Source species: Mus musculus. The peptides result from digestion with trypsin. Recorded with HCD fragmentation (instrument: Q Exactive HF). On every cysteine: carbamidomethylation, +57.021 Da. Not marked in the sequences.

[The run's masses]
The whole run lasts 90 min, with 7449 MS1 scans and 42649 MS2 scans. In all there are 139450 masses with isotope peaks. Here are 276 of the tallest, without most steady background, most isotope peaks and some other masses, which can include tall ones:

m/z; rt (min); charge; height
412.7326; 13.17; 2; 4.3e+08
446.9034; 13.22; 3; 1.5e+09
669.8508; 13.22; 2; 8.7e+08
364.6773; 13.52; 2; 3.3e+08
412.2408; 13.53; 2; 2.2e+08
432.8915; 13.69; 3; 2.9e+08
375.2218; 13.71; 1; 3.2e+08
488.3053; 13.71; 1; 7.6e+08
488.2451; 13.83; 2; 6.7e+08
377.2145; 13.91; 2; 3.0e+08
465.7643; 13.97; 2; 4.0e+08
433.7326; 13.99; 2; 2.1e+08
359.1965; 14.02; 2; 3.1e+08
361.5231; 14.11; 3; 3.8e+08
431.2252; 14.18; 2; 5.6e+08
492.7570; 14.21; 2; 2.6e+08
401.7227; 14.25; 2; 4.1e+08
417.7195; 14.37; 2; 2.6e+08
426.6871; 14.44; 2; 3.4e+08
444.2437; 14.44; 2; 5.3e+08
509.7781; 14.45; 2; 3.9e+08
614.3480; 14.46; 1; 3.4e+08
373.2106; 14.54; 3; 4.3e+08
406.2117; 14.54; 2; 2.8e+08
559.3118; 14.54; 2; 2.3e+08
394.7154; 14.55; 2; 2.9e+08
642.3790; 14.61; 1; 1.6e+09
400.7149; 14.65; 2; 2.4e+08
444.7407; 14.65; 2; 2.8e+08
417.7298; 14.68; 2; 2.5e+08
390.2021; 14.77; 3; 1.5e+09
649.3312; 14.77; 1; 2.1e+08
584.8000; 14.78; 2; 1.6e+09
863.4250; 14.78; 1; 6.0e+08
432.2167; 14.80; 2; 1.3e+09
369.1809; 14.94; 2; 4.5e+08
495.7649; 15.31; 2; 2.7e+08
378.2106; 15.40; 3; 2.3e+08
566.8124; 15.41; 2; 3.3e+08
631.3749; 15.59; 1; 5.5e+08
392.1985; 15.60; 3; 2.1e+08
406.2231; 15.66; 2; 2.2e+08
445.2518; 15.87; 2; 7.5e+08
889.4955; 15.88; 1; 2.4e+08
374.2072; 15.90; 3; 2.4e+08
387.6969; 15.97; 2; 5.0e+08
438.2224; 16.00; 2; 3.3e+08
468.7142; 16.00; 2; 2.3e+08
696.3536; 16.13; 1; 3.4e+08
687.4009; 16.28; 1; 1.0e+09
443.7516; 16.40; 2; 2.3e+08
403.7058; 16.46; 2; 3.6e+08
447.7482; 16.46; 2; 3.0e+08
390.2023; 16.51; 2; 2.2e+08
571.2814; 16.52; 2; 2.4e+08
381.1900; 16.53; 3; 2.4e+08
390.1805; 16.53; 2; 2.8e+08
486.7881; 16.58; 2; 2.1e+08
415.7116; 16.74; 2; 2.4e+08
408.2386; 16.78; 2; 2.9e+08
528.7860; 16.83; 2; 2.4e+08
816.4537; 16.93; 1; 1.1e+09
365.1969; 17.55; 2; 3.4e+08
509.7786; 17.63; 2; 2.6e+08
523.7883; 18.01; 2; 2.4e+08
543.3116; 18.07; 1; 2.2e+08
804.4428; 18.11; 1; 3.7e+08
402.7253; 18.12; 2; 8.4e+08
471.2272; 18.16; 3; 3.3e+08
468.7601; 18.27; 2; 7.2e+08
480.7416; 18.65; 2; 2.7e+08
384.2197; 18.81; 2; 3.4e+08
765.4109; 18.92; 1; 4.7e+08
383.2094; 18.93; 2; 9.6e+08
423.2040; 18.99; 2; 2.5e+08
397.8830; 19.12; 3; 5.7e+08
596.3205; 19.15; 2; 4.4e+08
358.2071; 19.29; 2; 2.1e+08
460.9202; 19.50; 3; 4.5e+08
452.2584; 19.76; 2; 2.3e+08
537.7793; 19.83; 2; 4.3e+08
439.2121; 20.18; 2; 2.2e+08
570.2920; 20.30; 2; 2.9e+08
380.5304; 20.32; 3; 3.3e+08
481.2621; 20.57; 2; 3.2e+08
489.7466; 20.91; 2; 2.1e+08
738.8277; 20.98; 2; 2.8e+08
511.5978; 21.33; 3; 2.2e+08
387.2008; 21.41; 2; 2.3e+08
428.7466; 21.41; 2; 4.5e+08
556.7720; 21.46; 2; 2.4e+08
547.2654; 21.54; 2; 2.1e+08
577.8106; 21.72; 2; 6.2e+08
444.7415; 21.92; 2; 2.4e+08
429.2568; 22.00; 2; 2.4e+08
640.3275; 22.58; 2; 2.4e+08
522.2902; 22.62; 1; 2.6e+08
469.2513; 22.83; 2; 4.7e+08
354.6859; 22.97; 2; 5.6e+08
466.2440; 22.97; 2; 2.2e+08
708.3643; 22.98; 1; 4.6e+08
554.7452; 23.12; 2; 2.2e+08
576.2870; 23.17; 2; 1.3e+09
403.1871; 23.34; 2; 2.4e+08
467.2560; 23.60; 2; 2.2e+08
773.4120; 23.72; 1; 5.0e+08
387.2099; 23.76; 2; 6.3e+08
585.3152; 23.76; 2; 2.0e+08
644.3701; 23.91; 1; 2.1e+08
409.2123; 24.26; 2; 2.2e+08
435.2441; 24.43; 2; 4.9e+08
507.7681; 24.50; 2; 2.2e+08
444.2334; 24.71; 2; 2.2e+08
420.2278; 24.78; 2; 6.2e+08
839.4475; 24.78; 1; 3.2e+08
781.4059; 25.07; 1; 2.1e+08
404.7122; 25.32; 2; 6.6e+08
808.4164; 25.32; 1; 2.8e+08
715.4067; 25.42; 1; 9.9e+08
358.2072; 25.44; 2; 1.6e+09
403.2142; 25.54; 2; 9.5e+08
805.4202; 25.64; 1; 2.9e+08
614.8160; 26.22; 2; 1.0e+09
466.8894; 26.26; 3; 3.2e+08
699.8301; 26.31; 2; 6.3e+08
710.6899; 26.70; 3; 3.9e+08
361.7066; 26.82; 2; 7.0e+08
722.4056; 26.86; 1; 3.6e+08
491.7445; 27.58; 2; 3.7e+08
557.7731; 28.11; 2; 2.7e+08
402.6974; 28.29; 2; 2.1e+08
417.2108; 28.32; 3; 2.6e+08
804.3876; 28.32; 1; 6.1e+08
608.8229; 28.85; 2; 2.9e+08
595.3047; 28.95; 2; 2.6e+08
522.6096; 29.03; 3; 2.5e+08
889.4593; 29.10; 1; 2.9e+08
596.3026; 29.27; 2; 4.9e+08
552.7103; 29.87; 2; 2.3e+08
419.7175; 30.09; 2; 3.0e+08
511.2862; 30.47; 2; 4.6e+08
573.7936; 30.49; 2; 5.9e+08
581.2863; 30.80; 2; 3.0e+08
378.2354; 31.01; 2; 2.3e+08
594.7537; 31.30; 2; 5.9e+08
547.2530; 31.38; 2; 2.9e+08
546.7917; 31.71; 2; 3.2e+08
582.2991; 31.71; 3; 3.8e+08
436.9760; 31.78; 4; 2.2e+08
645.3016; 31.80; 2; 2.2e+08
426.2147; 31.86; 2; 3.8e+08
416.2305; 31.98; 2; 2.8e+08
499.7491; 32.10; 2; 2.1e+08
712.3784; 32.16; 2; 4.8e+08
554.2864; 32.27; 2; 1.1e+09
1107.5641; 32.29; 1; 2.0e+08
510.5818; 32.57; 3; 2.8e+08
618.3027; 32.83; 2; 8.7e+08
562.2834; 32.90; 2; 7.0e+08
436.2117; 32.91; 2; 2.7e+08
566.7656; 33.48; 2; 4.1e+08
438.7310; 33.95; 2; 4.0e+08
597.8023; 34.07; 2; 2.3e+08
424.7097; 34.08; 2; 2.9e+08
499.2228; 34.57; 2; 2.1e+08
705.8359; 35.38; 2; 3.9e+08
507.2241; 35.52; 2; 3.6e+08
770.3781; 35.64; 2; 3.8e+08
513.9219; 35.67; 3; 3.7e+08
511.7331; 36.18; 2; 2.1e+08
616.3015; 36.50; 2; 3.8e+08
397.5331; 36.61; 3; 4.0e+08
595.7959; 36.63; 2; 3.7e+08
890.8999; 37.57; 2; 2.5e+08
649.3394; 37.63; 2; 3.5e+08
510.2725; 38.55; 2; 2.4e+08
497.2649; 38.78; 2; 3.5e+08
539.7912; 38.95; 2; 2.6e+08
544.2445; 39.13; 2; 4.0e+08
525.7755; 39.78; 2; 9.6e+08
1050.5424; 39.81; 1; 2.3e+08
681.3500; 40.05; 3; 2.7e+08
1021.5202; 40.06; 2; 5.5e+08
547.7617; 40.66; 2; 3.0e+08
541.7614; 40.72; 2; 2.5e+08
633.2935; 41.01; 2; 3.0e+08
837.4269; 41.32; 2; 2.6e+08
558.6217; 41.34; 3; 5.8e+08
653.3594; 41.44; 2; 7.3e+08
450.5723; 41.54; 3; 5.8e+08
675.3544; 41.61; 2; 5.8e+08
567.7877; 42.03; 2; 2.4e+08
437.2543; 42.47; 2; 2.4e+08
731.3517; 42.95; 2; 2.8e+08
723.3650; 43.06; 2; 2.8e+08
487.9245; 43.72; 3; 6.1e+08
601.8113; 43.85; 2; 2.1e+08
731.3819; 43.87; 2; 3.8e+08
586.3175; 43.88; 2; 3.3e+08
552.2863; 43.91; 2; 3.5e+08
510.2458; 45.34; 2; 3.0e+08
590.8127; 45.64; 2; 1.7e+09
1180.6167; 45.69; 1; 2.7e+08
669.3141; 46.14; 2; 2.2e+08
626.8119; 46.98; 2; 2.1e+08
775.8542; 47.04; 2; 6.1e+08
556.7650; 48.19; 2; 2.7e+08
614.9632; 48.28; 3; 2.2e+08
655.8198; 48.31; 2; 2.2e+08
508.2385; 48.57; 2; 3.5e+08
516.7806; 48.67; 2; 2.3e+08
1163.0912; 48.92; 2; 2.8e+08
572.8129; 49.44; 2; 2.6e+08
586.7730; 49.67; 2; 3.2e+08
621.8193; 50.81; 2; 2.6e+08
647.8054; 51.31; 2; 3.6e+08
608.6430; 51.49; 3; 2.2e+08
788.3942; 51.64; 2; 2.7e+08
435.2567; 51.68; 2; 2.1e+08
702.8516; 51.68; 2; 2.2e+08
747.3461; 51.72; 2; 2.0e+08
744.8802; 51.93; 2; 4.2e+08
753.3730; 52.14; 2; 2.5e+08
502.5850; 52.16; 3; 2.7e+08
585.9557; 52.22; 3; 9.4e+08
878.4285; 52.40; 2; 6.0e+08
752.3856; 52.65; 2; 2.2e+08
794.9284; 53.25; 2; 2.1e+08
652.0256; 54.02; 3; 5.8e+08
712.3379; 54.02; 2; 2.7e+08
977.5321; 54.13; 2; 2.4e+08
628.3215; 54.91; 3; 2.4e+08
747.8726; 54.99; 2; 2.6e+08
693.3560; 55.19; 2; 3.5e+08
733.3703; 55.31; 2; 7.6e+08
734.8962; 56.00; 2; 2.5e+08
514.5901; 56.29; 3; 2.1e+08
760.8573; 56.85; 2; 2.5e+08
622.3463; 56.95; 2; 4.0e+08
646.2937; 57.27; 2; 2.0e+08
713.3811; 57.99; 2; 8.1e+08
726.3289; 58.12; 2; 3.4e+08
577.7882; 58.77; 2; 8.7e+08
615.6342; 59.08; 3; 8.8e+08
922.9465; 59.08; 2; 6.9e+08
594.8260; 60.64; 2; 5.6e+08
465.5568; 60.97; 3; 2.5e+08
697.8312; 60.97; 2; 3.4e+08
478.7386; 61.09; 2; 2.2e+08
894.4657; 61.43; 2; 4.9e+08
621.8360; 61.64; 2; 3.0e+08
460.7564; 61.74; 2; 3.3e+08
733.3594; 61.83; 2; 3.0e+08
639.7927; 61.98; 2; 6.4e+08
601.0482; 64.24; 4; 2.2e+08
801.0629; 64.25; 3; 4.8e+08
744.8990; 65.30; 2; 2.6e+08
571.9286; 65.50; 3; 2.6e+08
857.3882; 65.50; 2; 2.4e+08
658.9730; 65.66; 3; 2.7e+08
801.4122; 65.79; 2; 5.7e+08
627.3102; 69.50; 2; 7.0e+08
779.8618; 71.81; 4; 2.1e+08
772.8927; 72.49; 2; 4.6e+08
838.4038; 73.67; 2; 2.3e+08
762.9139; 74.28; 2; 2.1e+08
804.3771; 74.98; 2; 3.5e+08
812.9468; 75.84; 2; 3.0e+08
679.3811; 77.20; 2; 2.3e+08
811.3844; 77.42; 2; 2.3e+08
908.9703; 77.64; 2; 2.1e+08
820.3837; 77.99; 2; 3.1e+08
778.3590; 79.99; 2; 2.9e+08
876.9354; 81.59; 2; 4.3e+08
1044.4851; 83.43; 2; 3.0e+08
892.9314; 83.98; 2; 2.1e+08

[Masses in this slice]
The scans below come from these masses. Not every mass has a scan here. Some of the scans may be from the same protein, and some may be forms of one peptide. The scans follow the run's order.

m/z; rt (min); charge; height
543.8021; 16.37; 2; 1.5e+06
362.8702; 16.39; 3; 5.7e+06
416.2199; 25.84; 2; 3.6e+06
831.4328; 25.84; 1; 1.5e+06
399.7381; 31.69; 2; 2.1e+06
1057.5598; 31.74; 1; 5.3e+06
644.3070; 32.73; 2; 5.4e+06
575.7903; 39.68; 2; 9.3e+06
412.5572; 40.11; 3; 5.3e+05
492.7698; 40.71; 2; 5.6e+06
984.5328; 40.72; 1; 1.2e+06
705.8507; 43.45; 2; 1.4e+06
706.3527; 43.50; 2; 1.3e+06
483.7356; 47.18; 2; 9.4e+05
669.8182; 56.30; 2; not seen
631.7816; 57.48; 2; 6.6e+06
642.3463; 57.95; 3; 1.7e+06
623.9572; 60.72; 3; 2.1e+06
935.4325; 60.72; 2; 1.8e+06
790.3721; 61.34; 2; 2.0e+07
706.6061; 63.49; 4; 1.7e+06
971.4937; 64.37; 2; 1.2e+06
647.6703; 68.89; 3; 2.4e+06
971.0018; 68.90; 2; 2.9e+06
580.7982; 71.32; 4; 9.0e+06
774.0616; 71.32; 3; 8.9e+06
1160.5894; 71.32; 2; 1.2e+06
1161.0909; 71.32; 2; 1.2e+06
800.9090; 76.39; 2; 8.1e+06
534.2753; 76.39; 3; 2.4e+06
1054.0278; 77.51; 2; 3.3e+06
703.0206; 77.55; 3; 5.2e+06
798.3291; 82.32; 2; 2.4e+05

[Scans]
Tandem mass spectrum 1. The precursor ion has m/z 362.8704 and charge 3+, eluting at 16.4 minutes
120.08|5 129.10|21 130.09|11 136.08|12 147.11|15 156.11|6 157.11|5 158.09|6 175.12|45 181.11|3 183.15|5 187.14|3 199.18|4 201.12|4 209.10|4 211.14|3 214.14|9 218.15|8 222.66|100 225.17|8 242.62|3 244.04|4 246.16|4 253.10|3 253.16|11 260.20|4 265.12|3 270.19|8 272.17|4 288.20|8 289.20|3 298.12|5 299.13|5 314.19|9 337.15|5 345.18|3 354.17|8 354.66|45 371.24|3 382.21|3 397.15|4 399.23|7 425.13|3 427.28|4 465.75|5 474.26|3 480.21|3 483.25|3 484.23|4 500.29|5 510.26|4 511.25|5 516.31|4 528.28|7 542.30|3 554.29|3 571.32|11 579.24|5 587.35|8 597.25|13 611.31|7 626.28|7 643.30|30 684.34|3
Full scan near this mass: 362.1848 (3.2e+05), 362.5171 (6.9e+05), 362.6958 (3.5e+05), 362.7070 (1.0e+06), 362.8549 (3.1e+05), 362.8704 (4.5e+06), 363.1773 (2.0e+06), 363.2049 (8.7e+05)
What it could be: {"RLEEDLRR": "99%"}
Explained peaks:
175.12,y1
222.66,y3(2+)
465.75,y7(2+)
270.19,b2
399.23,b3
528.28,b4
643.30,b5
157.11,y1-18
158.09,y1-17
314.19,y2-17
427.28,y3-17
214.14,y3-17(2+)
542.30,y4-17
253.16,b2-17
382.21,b3-17
511.25,b4-17
626.28,b5-17
371.24,a3

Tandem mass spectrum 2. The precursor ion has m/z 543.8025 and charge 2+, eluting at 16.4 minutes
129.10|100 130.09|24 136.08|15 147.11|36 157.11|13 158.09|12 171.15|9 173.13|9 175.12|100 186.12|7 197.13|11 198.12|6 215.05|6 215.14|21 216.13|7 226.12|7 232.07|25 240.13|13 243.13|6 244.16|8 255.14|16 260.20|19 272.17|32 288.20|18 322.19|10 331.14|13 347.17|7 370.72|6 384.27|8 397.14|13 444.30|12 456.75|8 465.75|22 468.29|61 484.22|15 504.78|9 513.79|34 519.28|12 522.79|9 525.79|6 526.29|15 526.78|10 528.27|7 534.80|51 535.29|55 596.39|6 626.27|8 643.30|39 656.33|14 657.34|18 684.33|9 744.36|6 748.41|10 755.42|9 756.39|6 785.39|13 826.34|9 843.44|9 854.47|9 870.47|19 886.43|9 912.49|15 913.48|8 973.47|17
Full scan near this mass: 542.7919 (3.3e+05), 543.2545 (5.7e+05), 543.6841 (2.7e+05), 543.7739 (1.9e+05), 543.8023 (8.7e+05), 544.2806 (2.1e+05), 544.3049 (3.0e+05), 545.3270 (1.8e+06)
The same neutral mass as scan 1, at another charge and at about the same time. The peaks in common include scan 1's b4, b5, y1 and y7(2+).
What it could be: {"RLEEDLRR": "99%"}
Explained peaks:
175.12,y1
444.30,y3
465.75,y7(2+)
528.27,b4
643.30,b5
756.39,b6
912.49,b7
456.75,b7(2+)
157.11,y1-18
158.09,y1-17
913.48,y7-17
626.27,b5-17
534.80,parent-18(2+)
535.29,parent-17(2+)
Apparently also in the isolation window: ISTTSIHGDR (2+), giving y3 347.17, y4 484.22, y7 785.39, y8 886.43, y9 973.47

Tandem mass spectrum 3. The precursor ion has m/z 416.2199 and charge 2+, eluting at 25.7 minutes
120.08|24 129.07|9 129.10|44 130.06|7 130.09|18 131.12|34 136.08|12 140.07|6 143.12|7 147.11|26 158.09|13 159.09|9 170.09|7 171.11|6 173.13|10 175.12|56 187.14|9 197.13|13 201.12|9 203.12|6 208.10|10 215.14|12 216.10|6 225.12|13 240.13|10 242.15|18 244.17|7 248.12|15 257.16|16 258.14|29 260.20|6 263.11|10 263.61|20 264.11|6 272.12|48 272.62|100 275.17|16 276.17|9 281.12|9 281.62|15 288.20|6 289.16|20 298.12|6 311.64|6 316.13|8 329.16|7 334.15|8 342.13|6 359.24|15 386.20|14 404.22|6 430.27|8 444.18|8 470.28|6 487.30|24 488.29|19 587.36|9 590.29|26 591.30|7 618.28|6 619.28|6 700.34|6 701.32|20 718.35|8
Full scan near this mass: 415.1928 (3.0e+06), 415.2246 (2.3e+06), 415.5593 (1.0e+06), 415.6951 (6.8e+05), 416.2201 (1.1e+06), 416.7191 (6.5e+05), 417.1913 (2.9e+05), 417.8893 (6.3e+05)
What it could be: {"LQAWADK": "90%"}
Explained peaks:
147.11,y1
590.29,y5
718.35,y6
242.15,b2
129.10,y1-18
130.09,y1-17
700.34,y6-18
701.32,y6-17
225.12,b2-17
159.09,imm. W

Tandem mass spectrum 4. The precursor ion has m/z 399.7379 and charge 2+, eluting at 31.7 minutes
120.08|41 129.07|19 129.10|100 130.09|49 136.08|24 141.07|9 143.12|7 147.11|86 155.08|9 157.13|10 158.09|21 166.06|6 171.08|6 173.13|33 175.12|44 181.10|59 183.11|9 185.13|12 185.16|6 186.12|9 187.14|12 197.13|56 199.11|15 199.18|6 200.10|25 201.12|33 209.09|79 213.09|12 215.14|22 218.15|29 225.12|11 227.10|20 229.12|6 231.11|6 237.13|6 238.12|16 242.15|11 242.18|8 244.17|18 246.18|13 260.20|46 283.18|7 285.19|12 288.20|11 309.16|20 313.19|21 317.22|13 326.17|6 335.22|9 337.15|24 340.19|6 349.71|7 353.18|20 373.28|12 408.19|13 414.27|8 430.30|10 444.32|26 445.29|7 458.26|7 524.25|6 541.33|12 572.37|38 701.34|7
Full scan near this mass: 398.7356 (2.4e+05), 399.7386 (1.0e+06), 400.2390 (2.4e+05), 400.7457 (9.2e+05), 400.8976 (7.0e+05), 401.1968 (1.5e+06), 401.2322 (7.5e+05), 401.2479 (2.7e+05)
What it could be: {"EPGAALLK": "99%"}
Explained peaks:
147.11,y1
260.20,y2
373.28,y3
444.32,y4
572.37,y6
335.22,y7(2+)
227.10,b2
129.10,y1-18
130.09,y1-17
242.18,y2-18
209.09,b2-18
337.15,b4-18
408.19,b5-18
199.11,a2
200.10,GAA internal
313.19,GAAL internal

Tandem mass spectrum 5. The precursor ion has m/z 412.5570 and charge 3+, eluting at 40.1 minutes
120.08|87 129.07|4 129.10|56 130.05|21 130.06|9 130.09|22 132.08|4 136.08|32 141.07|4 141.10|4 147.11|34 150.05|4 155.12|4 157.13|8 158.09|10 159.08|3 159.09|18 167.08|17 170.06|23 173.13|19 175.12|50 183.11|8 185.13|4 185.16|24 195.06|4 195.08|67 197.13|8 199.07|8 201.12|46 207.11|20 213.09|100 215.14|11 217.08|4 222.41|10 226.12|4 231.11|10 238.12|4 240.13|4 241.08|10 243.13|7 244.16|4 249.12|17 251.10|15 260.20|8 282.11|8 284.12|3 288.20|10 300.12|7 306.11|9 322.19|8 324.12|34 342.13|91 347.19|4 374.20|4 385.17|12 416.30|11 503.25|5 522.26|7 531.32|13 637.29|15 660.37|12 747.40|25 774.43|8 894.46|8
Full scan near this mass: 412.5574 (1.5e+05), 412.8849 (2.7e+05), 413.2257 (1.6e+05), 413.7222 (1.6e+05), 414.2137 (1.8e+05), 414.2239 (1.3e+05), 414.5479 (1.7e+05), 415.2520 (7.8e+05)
What it could be: {"VIEFSEDKIR": "99%"}
Explained peaks:
175.12,y1
288.20,y2
416.30,y3
531.32,y4
660.37,y5
747.40,y6
374.20,y6(2+)
894.46,y7
158.09,y1-17
503.25,y8-18(2+)
185.16,a2
120.08,imm. F

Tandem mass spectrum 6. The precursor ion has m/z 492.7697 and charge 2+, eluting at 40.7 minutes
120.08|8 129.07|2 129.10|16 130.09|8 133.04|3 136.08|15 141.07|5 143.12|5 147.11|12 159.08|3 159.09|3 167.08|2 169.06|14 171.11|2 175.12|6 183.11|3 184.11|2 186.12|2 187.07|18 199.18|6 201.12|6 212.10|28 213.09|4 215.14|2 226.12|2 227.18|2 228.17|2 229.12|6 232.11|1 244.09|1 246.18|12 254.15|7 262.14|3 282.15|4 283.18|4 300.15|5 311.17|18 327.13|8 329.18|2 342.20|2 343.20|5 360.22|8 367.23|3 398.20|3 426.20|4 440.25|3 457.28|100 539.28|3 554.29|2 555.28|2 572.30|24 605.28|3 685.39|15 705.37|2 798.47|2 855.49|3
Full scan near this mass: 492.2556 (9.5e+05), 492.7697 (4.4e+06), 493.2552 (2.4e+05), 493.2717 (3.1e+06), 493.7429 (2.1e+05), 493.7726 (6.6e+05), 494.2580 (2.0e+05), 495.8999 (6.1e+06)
What it could be: {"EGLLDPNVK": "99%"}
Explained peaks:
147.11,y1
246.18,y2
360.22,y3
457.28,y4
572.30,y5
685.39,y6
343.20,y6(2+)
798.47,y7
855.49,y8
187.07,b2
300.15,b3
129.10,y1-18
130.09,y1-17
228.17,y2-18
440.25,y4-17
554.29,y5-18
555.28,y5-17
169.06,b2-18
282.15,b3-18
159.08,a2
143.12,GL-28 internal
171.11,GL internal
184.11,PN-28 internal
199.18,LL-28 internal
201.12,LD-28 internal
212.10,PN internal
213.09,DP internal
227.18,LL internal
229.12,LD internal
311.17,PNV internal
327.13,DPN internal
342.20,LLD internal
426.20,DPNV internal

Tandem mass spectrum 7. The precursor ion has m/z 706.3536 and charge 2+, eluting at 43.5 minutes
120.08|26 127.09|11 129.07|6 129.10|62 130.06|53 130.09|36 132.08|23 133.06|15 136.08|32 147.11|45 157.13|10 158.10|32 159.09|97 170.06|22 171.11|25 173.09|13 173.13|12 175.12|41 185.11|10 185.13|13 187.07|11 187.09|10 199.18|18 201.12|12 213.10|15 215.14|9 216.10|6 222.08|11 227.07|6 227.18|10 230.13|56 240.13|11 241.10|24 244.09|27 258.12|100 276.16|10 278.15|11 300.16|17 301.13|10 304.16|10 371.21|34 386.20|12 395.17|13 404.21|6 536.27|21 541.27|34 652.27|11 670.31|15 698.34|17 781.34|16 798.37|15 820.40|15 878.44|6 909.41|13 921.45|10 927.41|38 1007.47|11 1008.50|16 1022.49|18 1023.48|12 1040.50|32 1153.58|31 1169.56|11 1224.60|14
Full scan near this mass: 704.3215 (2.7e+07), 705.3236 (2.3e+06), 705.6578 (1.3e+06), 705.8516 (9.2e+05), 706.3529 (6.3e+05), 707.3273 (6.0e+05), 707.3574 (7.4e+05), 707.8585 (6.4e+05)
What it could be: {"WALLEQEHQEK as its M+1 isotope": "99%"}
Explained peaks:
147.11,y1
276.16,y2
404.21,y3
541.27,y4
670.31,y5
798.37,y6
927.41,y7
1040.50,y8
1153.58,y9
258.12,b2
371.21,b3
129.10,y1-18
130.09,y1-17
386.20,y3-18
781.34,y6-17
909.41,y7-18
1022.49,y8-18
1023.48,y8-17
230.13,a2
157.13,AL-28 internal
185.13,AL internal
199.18,LL-28 internal
227.18,LL internal
395.17,QEH internal
159.09,imm. W

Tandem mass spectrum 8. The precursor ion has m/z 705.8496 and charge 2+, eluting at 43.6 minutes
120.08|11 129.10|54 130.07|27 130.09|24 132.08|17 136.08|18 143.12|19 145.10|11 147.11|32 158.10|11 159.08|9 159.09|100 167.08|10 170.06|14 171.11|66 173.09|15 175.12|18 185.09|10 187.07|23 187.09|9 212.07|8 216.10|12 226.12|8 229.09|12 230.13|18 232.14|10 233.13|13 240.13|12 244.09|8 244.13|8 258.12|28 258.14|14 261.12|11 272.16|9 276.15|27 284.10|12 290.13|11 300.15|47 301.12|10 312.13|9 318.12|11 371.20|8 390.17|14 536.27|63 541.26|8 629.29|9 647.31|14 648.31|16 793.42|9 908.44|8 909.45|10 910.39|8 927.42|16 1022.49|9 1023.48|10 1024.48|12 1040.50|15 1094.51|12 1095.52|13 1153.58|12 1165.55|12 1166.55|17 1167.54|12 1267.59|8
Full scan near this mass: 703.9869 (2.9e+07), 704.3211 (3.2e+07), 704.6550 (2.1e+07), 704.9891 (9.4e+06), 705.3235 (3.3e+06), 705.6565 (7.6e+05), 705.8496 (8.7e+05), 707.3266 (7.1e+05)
What it could be: {"WALLEQEHQEK": "99%"}
Explained peaks:
147.11,y1
276.15,y2
927.42,y7
1040.50,y8
1153.58,y9
258.12,b2
371.20,b3
129.10,y1-18
130.09,y1-17
258.14,y2-18
910.39,y7-17
1022.49,y8-18
1023.48,y8-17
230.13,a2
159.09,imm. W
1024.48,y8-17 isotope

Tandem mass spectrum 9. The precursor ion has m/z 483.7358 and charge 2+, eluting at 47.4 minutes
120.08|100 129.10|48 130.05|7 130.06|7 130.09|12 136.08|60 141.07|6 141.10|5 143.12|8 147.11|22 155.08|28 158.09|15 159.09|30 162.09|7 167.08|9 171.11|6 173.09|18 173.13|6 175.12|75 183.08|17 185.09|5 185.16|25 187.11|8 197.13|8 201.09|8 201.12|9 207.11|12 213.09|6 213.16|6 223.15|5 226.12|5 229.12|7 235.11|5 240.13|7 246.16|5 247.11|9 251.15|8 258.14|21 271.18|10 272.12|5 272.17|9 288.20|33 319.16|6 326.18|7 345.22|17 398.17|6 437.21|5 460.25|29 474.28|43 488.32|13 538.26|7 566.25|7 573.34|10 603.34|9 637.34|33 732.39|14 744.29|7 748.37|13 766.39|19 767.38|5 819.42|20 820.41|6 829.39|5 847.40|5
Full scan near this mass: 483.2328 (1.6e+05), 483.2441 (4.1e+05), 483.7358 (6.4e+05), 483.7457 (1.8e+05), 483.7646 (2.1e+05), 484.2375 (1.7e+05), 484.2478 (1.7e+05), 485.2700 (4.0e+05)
What it could be: {"EAEYWIR": "65%", "EAEYWLR": "35%"}
Explained peaks (best match):
175.12,y1
288.20,y2
474.28,y3
637.34,y4
766.39,y5
201.09,b2
158.09,y1-17
271.18,y2-17
748.37,y5-18
819.42,y6-18
183.08,b2-18
173.09,a2
136.08,imm. Y
159.09,imm. W

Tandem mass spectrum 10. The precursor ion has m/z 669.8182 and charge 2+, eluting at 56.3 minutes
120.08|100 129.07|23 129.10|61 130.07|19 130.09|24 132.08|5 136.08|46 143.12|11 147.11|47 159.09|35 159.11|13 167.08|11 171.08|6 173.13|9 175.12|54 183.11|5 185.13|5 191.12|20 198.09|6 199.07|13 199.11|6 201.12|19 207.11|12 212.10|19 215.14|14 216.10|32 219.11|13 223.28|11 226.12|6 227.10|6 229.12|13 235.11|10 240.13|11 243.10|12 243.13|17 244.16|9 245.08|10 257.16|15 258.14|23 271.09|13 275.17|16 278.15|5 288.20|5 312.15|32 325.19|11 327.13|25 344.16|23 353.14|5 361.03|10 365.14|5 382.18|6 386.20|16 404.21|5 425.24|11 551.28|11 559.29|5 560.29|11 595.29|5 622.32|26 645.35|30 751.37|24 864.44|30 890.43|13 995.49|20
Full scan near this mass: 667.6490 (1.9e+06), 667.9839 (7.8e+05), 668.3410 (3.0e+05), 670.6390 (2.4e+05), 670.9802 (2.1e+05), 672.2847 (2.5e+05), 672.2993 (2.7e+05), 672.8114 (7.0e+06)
What it could be: {"TNQMLEAFEQK": "99%"}
Explained peaks:
147.11,y1
275.17,y2
404.21,y3
551.28,y4
622.32,y5
751.37,y6
864.44,y7
995.49,y8
216.10,b2
344.16,b3
129.10,y1-18
130.09,y1-17
257.16,y2-18
258.14,y2-17
386.20,y3-18
198.09,b2-18
199.07,b2-17
327.13,b3-17
120.08,imm. F

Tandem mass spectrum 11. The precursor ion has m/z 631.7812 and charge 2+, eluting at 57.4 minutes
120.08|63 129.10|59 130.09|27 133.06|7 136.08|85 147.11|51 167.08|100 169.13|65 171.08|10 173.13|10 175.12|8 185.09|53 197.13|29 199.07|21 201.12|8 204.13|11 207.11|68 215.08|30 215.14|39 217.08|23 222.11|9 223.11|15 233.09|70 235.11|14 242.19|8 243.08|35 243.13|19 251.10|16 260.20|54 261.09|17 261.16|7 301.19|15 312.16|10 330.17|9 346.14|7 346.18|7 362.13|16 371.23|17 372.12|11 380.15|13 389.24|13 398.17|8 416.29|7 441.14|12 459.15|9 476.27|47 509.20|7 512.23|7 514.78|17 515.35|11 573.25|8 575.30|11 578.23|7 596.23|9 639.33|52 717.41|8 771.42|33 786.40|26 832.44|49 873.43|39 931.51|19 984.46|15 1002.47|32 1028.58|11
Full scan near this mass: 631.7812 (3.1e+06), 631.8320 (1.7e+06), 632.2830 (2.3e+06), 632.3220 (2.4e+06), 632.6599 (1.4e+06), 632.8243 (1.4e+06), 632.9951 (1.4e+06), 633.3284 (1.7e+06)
What it could be: {"EMESFYSELK": "99%"}
Explained peaks:
147.11,y1
260.20,y2
389.24,y3
476.27,y4
639.33,y5
786.40,y6
873.43,y7
1002.47,y8
261.09,b2
129.10,y1-18
130.09,y1-17
242.19,y2-18
371.23,y3-18
984.46,y8-18
243.08,b2-18
372.12,b3-18
459.15,b4-18
233.09,a2
362.13,a3
199.07,ES-18 internal
207.11,SF-28 internal
215.14,EL-28 internal
217.08,ES internal
223.11,YS-28 internal
235.11,SF internal
243.13,EL internal
251.10,YS internal
312.16,SEL-18 internal
330.17,SEL internal
380.15,YSE internal
398.17,SFY internal
120.08,imm. F
136.08,imm. Y

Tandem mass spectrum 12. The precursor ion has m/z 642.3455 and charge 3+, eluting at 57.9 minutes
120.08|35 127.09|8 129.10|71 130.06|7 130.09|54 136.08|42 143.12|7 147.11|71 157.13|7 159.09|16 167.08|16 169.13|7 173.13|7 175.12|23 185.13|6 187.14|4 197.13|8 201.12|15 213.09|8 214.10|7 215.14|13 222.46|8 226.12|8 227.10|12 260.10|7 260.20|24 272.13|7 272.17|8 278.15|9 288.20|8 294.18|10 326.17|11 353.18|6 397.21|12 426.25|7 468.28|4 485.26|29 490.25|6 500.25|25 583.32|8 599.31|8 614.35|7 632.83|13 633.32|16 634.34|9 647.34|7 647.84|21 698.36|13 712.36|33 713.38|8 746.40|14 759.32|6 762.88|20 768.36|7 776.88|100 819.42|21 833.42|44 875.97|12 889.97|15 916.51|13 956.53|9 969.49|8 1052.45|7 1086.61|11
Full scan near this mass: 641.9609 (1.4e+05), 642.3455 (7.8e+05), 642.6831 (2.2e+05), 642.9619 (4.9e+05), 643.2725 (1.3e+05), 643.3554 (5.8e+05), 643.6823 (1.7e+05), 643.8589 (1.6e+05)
What it could be: {"RDIDVVRDPVEEELLK": "99%"}
Explained peaks:
147.11,y1
260.20,y2
187.14,y3(2+)
956.53,y8
272.13,b2
500.25,b4
599.31,b5
485.26,b8(2+)
583.32,b10(2+)
647.84,b11(2+)
712.36,b12(2+)
776.88,b13(2+)
833.42,b14(2+)
889.97,b15(2+)
129.10,y1-18
130.09,y1-17
768.36,b13-17(2+)
169.13,PV-28 internal
197.13,PV internal
213.09,DP internal
326.17,PVE internal

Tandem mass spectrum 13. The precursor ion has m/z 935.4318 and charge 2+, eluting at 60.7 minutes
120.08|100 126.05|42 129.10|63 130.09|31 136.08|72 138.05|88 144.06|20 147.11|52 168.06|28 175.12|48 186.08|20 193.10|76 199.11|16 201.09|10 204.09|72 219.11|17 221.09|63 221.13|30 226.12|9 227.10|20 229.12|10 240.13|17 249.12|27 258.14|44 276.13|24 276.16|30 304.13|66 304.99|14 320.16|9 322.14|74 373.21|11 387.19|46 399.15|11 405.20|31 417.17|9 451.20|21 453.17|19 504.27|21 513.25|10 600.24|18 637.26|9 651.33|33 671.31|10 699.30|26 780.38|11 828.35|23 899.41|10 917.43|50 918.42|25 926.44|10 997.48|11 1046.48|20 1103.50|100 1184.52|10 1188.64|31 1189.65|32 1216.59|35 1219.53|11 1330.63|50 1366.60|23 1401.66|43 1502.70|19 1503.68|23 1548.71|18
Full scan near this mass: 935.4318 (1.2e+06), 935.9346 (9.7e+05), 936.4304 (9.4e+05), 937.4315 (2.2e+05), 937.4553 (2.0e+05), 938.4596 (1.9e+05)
What it could be: {"GYTFANLGEHEFVEEK": "99%"}
Explained peaks:
147.11,y1
276.16,y2
405.20,y3
504.27,y4
651.33,y5
780.38,y6
917.43,y7
1046.48,y8
1103.50,y9
1216.59,y10
1330.63,y11
1401.66,y12
1548.71,y13
221.09,b2
322.14,b3
1219.53,b11
1366.60,b12
129.10,y1-18
130.09,y1-17
258.14,y2-18
387.19,y3-18
899.41,y7-18
304.13,b3-18
451.20,b4-18
637.26,b6-17
193.10,a2
926.44,parent-18(2+)
219.11,FA internal
221.13,TF-28 internal
229.12,VE internal
249.12,TF internal
320.16,TFA internal
453.17,GEHE internal
513.25,HEFV internal
120.08,imm. F
136.08,imm. Y

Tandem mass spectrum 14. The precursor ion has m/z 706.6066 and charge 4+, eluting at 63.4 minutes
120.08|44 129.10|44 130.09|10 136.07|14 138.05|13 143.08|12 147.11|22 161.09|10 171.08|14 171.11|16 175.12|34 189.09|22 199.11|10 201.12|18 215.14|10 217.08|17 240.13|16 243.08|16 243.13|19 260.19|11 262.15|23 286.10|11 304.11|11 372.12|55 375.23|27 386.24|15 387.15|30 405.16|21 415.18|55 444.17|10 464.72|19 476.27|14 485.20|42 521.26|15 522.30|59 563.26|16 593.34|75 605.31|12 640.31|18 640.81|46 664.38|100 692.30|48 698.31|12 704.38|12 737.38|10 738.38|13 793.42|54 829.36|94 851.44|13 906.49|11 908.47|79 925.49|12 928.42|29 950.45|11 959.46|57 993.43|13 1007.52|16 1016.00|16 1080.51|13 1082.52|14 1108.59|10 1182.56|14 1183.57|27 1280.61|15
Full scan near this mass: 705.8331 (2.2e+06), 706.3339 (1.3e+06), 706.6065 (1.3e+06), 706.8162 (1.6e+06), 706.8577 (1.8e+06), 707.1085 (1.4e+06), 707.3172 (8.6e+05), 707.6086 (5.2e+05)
What it could be: {"KEKPELAEPSHLN(deam)GPSSDLEAAFLSR": "70%"}
Explained peaks:
175.12,y1
262.15,y2
375.23,y3
522.30,y4
593.34,y5
664.38,y6
793.42,y7
386.24,b3
925.49,b8
959.46,b18(2+)
1016.00,b19(2+)
1080.51,b20(2+)
240.13,b2-18
908.47,b8-17
950.45,b18-18(2+)
387.15,PSSD internal
120.08,imm. F

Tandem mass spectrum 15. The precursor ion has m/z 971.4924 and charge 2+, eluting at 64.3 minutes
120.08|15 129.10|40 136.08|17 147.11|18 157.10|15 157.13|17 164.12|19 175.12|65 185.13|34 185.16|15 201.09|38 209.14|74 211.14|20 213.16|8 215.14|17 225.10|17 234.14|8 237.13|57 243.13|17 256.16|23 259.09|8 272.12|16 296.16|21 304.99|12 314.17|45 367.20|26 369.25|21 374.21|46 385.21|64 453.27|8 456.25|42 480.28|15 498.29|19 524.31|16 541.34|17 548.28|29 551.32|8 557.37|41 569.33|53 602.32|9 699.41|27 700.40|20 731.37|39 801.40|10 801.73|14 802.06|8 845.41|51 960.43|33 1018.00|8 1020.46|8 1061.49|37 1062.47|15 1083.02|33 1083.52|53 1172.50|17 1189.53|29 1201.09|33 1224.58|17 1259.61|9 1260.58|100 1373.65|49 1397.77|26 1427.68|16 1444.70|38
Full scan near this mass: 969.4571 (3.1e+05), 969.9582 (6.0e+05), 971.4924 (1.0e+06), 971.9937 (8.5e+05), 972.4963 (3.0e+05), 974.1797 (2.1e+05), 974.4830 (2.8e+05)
What it could be: {"EAIALAIAQTN(deam)NELDAQR": "90%", "EAIALAIAQTNN(deam)ELDAQR": "10%"}
Explained peaks (best match):
175.12,y1
374.21,y3
602.32,y5
731.37,y6
845.41,y7
960.43,y8
1061.49,y9
1189.53,y10
1260.58,y11
1373.65,y12
1444.70,y13
201.09,b2
314.17,b3
385.21,b4
498.29,b5
569.33,b6
1172.50,y10-17
1427.68,y13-17
296.16,b3-18
367.20,b4-18
480.28,b5-18
551.32,b6-18
541.34,a6
157.13,AI-28 internal
185.13,AI internal
215.14,EL-28 internal
243.13,EL internal
256.16,AIA internal
369.25,AIAL internal

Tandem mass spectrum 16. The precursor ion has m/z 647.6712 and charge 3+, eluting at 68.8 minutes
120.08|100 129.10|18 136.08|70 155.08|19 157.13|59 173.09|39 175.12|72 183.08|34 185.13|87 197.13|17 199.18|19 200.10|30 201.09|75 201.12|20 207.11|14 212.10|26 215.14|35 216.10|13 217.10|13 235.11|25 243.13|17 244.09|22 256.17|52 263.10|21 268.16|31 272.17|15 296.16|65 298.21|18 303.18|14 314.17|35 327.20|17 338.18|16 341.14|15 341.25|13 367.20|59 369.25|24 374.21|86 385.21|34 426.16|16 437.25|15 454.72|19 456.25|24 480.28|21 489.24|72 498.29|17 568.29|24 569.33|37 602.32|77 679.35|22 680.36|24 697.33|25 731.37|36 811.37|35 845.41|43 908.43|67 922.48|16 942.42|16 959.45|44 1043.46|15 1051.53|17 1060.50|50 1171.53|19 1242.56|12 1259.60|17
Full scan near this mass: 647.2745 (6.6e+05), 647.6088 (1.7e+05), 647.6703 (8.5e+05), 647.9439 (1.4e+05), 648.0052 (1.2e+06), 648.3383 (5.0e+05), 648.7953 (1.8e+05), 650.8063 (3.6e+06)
Compared with scan 15, the neutral mass is about 0.98 Da lighter. The peaks in common include scan 15's b4, b5, b6, y1, y3, y5, y6 and y7. Shifted by that mass: scan 15's y8 to 959.45, y9 to 1060.50, y11 to 1259.60.
What it could be: {"EAIALAIAQTNNELDAQR": "99%"}
Explained peaks:
175.12,y1
303.18,y2
374.21,y3
489.24,y4
602.32,y5
731.37,y6
845.41,y7
959.45,y8
1060.50,y9
1259.60,y11
201.09,b2
314.17,b3
385.21,b4
498.29,b5
569.33,b6
942.42,y8-17
1043.46,y9-17
1171.53,y10-17
1242.56,y11-17
183.08,b2-18
296.16,b3-18
367.20,b4-18
480.28,b5-18
173.09,a2
157.13,AI-28 internal
185.13,AI internal
200.10,AQ internal
215.14,EL-28 internal
216.10,TN internal
243.13,EL internal
244.09,NE internal
256.17,AIA internal
298.21,IAL internal
369.25,AIAL internal
Apparently also in the isolation window: FDYAFDDSAPNEMVYR (3+), giving b2 263.10, y2 338.18, b3 426.16, y3 437.25, y4 568.29, y5 697.33, y6 811.37, y7 908.43

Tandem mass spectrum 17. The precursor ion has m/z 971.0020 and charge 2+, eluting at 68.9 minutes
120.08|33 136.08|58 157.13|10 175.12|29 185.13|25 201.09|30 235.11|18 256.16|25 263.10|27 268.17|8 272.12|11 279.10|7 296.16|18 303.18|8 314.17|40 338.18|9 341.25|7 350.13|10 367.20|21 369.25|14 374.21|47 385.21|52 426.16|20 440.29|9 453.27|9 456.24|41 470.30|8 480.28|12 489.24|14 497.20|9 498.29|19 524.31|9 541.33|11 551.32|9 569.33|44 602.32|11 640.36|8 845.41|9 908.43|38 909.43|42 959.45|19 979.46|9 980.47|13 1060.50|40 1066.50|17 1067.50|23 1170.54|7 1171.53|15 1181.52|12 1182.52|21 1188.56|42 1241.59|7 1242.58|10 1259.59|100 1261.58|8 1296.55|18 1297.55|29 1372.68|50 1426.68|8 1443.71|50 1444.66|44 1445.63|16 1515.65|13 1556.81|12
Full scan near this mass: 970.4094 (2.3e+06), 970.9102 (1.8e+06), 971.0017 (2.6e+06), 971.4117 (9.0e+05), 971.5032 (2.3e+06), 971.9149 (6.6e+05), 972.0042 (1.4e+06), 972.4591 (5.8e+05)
Same neutral mass as scan 16, at another charge and at about the same time. Recurring here: scan 16's y2, y3, y4, y5, y7, y8, y9 and y11.
What it could be: {"EAIALAIAQTNNELDAQR": "99%"}
Explained peaks:
175.12,y1
303.18,y2
374.21,y3
489.24,y4
602.32,y5
845.41,y7
959.45,y8
1060.50,y9
1188.56,y10
1259.59,y11
1372.68,y12
1443.71,y13
1556.81,y14
201.09,b2
314.17,b3
385.21,b4
498.29,b5
569.33,b6
1170.54,y10-18
1171.53,y10-17
1241.59,y11-18
1242.58,y11-17
1426.68,y13-17
296.16,b3-18
367.20,b4-18
480.28,b5-18
470.30,a5
541.33,a6
157.13,AI-28 internal
185.13,AI internal
256.16,AIA internal
369.25,AIAL internal
Apparently also in the isolation window: FDYAFDDSAPNEMVYR (2+), giving b2 263.10, y2 338.18, b3 426.16, b4 497.20, y7 908.43, y8 979.46, y9 1066.50, y10 1181.52, y11 1296.55

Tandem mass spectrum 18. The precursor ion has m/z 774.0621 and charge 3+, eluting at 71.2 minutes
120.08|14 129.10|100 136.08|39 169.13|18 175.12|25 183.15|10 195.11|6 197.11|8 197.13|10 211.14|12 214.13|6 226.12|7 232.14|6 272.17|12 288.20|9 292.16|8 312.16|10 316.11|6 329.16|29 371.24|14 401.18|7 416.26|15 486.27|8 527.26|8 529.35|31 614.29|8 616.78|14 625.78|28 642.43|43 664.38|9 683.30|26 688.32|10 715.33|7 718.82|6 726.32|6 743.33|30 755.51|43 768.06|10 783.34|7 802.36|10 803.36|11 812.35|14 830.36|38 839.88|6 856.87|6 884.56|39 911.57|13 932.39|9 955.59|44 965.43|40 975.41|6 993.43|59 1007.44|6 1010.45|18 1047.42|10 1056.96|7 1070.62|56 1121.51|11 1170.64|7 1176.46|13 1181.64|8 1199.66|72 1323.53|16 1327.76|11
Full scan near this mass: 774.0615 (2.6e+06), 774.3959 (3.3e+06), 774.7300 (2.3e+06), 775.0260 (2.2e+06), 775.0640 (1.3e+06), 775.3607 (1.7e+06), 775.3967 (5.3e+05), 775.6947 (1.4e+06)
What it could be: {"GRDPTSESYKEDAELLLQIR": "99%"}
Explained peaks:
175.12,y1
288.20,y2
416.26,y3
529.35,y4
642.43,y5
755.51,y6
884.56,y7
955.59,y8
1070.62,y9
1199.66,y10
1327.76,y11
664.38,y11(2+)
214.13,b2
329.16,b3
527.26,b5
614.29,b6
743.33,b7
830.36,b8
993.43,b9
1121.51,b10
625.78,b11(2+)
683.30,b12(2+)
718.82,b13(2+)
783.34,b14(2+)
839.88,b15(2+)
1181.64,y10-18
197.11,b2-17
812.35,b8-18
975.41,b9-18
616.78,b11-18(2+)
802.36,a8
965.43,a9
768.06,parent-18(3+)
292.16,YK internal
316.11,EDA internal
136.08,imm. Y
Apparently also in the isolation window: LPVDSVFNKFEDEDSDDVPR (3+), giving b2 211.14, y2 272.17, y3 371.24, y4 486.27, y6 688.32, y7 803.36, y8 932.39, y9 1047.42, y10 1176.46, y11 1323.53

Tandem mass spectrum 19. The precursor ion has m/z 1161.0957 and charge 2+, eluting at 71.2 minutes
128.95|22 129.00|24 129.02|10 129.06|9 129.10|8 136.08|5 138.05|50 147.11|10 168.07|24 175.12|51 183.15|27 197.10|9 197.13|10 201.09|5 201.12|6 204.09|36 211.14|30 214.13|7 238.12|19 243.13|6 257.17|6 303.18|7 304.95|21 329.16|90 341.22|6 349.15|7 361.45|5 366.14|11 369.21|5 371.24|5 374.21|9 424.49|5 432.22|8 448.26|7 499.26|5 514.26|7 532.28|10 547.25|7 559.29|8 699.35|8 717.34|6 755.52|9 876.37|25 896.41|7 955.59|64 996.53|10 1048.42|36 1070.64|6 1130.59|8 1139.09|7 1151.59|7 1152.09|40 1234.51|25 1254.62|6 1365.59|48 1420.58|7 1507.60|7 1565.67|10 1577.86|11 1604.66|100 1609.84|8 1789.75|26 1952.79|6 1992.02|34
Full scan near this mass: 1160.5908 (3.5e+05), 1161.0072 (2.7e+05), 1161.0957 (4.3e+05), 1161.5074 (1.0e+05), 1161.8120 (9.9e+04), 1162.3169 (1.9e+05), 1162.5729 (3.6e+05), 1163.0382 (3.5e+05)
What it could be: {"GRDPTSESYKEDAELLLQIR as its M+1 isotope": "65%"}
Explained peaks:
175.12,y1
755.52,y6
955.59,y8
1070.64,y9
1577.86,y13
1992.02,y17
996.53,y17(2+)
214.13,b2
329.16,b3
1365.59,b12
1565.67,b14
197.10,b2-17
1151.59,parent-18(2+)
1152.09,parent-17(2+)
136.08,imm. Y

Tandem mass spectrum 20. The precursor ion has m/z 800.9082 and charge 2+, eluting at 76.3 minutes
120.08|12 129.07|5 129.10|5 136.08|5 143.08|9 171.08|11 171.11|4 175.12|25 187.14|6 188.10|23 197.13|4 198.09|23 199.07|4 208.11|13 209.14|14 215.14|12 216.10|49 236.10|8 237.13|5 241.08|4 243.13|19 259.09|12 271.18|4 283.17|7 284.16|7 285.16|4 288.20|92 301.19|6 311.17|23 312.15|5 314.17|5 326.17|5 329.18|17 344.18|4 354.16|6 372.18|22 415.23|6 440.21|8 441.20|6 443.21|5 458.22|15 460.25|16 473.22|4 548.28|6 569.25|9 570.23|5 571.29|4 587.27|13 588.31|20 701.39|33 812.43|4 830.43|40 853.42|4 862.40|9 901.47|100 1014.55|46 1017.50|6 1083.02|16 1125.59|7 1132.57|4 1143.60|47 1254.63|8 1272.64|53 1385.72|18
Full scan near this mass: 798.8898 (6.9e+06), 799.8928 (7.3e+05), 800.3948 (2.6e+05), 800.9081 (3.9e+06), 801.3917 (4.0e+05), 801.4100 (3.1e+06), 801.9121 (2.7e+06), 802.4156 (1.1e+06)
What it could be: {"NTLEEIAELQGDIR": "99%"}
Explained peaks:
175.12,y1
288.20,y2
460.25,y4
588.31,y5
701.39,y6
830.43,y7
901.47,y8
1014.55,y9
1143.60,y10
1272.64,y11
1385.72,y12
216.10,b2
329.18,b3
458.22,b4
587.27,b5
271.18,y2-17
812.43,y7-18
1125.59,y10-18
1254.63,y11-18
198.09,b2-18
199.07,b2-17
311.17,b3-18
312.15,b3-17
440.21,b4-18
441.20,b4-17
569.25,b5-18
188.10,a2
301.19,a3
187.14,TL-28 internal
197.13,TL-18 internal
215.14,TL internal
241.08,EE-18 internal
243.13,LE internal
259.09,EE internal
314.17,EIA internal
326.17,TLE-18 internal
344.18,TLE internal
354.16,LEE-18 internal
372.18,LEE internal
443.21,EEIA internal
473.22,TLEE internal

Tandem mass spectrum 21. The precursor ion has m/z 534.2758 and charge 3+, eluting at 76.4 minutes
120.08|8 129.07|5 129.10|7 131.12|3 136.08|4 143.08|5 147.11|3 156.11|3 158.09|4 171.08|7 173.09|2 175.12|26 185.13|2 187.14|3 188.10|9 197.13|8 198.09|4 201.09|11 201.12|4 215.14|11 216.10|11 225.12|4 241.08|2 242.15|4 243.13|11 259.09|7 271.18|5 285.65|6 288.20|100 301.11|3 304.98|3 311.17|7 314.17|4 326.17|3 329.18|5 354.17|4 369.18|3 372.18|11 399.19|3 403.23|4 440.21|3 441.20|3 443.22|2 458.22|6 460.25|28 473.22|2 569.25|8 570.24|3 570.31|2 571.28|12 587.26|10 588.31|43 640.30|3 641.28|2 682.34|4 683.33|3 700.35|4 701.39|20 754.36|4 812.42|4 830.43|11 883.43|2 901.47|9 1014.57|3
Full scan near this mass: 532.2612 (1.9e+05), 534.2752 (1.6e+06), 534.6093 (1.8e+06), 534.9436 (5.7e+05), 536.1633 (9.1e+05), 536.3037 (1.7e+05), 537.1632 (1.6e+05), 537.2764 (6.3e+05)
Same neutral mass as scan 20, at another charge and at about the same time. The peaks in common include scan 20's b5, y1, y2, y4, y5, y6, y7 and y8.
What it could be: {"NTLEEIAELQGDIR": "99%"}
Explained peaks:
175.12,y1
288.20,y2
403.23,y3
460.25,y4
588.31,y5
701.39,y6
830.43,y7
901.47,y8
216.10,b2
329.18,b3
458.22,b4
587.26,b5
700.35,b6
158.09,y1-17
271.18,y2-17
571.28,y5-17
285.65,y5-18(2+)
812.42,y7-18
198.09,b2-18
311.17,b3-18
440.21,b4-18
441.20,b4-17
569.25,b5-18
570.24,b5-17
682.34,b6-18
754.36,b7-17
188.10,a2
173.09,AE-28 internal
185.13,IA internal
187.14,TL-28 internal
197.13,TL-18 internal
201.09,AE internal
215.14,TL internal
225.12,LE-18 internal
241.08,EE-18 internal
242.15,LQ internal
243.13,LE internal
259.09,EE internal
301.11,QGD internal
314.17,EIA internal
354.17,LEE-18 internal
372.18,LEE internal
473.22,TLEE internal

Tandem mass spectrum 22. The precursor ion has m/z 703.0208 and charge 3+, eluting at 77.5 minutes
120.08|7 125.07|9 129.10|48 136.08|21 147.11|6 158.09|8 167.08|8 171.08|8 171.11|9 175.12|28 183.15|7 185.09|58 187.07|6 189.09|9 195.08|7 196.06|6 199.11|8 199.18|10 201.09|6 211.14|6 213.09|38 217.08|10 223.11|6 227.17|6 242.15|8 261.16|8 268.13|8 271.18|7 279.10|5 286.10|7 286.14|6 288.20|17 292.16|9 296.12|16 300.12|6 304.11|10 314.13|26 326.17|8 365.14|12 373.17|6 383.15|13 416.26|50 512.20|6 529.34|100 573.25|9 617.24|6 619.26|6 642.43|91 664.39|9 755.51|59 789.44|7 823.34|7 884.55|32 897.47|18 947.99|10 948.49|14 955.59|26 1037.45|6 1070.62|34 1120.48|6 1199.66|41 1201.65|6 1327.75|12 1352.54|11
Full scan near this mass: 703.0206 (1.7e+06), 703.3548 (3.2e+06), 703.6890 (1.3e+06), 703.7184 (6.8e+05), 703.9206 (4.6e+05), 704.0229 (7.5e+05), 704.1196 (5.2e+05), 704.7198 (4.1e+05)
Against scan 18, this peptide measures about 213.12 Da lighter. Shared peaks include scan 18's y5, y6, y7, y8, y9, y10, y11 and y11(2+). Shifted by that mass: that scan's b5 to 314.13 (b3 here), b8 to 617.24 (b6 here).
What it could be: {"DPTSESYKEDAELLLQIR": "99%"}
Explained peaks:
175.12,y1
288.20,y2
416.26,y3
529.34,y4
642.43,y5
755.51,y6
884.55,y7
955.59,y8
1070.62,y9
1199.66,y10
1327.75,y11
664.39,y11(2+)
897.47,y15(2+)
947.99,y16(2+)
213.09,b2
314.13,b3
617.24,b6
1037.45,b9
1352.54,b12
158.09,y1-17
271.18,y2-17
195.08,b2-18
296.12,b3-18
383.15,b4-18
512.20,b5-18
185.09,a2
286.14,a3
171.08,TS-18 internal
171.11,PT-28 internal
187.07,DA internal
189.09,TS internal
199.11,PT internal
199.18,LL-28 internal
201.09,AE internal
217.08,SE internal
227.17,LL internal
242.15,LQ internal
286.10,SES-18 internal
292.16,YK internal
304.11,SES internal
373.17,KED internal
136.08,imm. Y
948.49,y16(2+) isotope

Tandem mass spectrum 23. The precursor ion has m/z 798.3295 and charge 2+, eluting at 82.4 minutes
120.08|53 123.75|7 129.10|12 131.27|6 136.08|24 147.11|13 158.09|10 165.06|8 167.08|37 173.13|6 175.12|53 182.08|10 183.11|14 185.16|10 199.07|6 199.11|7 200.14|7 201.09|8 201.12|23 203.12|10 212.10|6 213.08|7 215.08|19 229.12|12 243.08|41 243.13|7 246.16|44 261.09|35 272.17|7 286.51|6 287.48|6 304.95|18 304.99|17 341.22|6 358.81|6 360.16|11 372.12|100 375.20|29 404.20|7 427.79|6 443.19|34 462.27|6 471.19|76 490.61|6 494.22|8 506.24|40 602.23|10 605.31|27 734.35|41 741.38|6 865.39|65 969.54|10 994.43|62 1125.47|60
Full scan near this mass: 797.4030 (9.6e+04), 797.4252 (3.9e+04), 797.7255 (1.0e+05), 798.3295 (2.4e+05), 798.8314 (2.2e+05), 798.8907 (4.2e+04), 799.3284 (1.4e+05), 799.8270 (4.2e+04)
What it could be: {"(pyro)-QMEVMEMEVMEAR": "99%"}
Explained peaks:
175.12,y1
246.16,y2
375.20,y3
506.24,y4
605.31,y5
734.35,y6
865.39,y7
994.43,y8
1125.47,y9
243.08,b2
372.12,b3
471.19,b4
602.23,b5
158.09,y1-17
215.08,a2
443.19,a4
201.09,EA internal
201.12,EV-28 internal
229.12,EV internal
261.09,ME internal
360.16,MEV internal

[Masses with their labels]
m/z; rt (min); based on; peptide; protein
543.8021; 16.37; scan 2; RLEEDLRR; Tekt2
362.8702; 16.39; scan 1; RLEEDLRR; Tekt2
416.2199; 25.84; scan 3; LQAWADK; Fam186b
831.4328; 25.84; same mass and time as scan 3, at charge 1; LQAWADK; Fam186b
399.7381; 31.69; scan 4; EPGAALLK; Zc3h13
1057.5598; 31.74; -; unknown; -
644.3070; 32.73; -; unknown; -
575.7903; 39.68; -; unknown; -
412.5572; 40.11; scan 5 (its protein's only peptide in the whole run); VIEFSEDKIR; Tjap1 (rests on one peptide)
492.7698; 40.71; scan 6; EGLLDPNVK; Eri3
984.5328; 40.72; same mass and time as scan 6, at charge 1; EGLLDPNVK; Eri3
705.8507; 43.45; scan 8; WALLEQEHQEK; Fam186b
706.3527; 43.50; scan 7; WALLEQEHQEK as its M+1 isotope; Fam186b
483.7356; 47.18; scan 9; EAEYWIR (I or L uncertain); Mov10l1 (or a close relative)
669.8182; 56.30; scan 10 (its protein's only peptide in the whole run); TNQMLEAFEQK; Npl (rests on one peptide)
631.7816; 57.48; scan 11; EMESFYSELK; Tekt2
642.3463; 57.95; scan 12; RDIDVVRDPVEEELLK; Tekt2
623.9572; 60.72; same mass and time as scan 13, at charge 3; GYTFANLGEHEFVEEK; Sae1
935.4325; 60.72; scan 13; GYTFANLGEHEFVEEK; Sae1
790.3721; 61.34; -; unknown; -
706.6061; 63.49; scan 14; KEKPELAEPSHLN(deam)GPSSDLEAAFLSR (uncertain); Wnk1, if the peptide is right
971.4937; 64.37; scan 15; EAIALAIAQTN(deam)NELDAQR (site uncertain); Tekt2
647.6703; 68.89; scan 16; EAIALAIAQTNNELDAQR; Tekt2
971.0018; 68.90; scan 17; EAIALAIAQTNNELDAQR; Tekt2
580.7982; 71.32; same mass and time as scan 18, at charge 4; GRDPTSESYKEDAELLLQIR; Sae1
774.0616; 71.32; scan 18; GRDPTSESYKEDAELLLQIR; Sae1
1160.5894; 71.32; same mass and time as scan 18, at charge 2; GRDPTSESYKEDAELLLQIR; Sae1
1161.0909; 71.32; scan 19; GRDPTSESYKEDAELLLQIR as its M+1 isotope (uncertain); Sae1, if the peptide is right
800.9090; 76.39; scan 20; NTLEEIAELQGDIR; Tekt2
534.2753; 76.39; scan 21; NTLEEIAELQGDIR; Tekt2
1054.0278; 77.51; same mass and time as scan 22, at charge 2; DPTSESYKEDAELLLQIR; Sae1
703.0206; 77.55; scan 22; DPTSESYKEDAELLLQIR; Sae1
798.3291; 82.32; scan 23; (pyro)-QMEVMEMEVMEAR; Myo18a

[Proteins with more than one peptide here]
- Scans 1, 2, 11, 12, 15, 16, 17, 20 and 21: 5 peptides of Tektin-2 (Tekt2, Q922G7). These scans cover residues 124-139, 241-258, 271-280 and 285-306 of its 430 residues.
- Scans 3, 7 and 8: 2 peptides of Family with sequence similarity 186, member B (Fam186b, D3Z420). These scans cover residues 496-506 and 746-752 of its 943 residues.
- Scans 13, 18 and 22: 3 peptides of SUMO-activating enzyme subunit 1 (Sae1, Q9R1T2). These scans cover residues 167-182 and 258-277 of its 350 residues. Scan 19 may belong here too.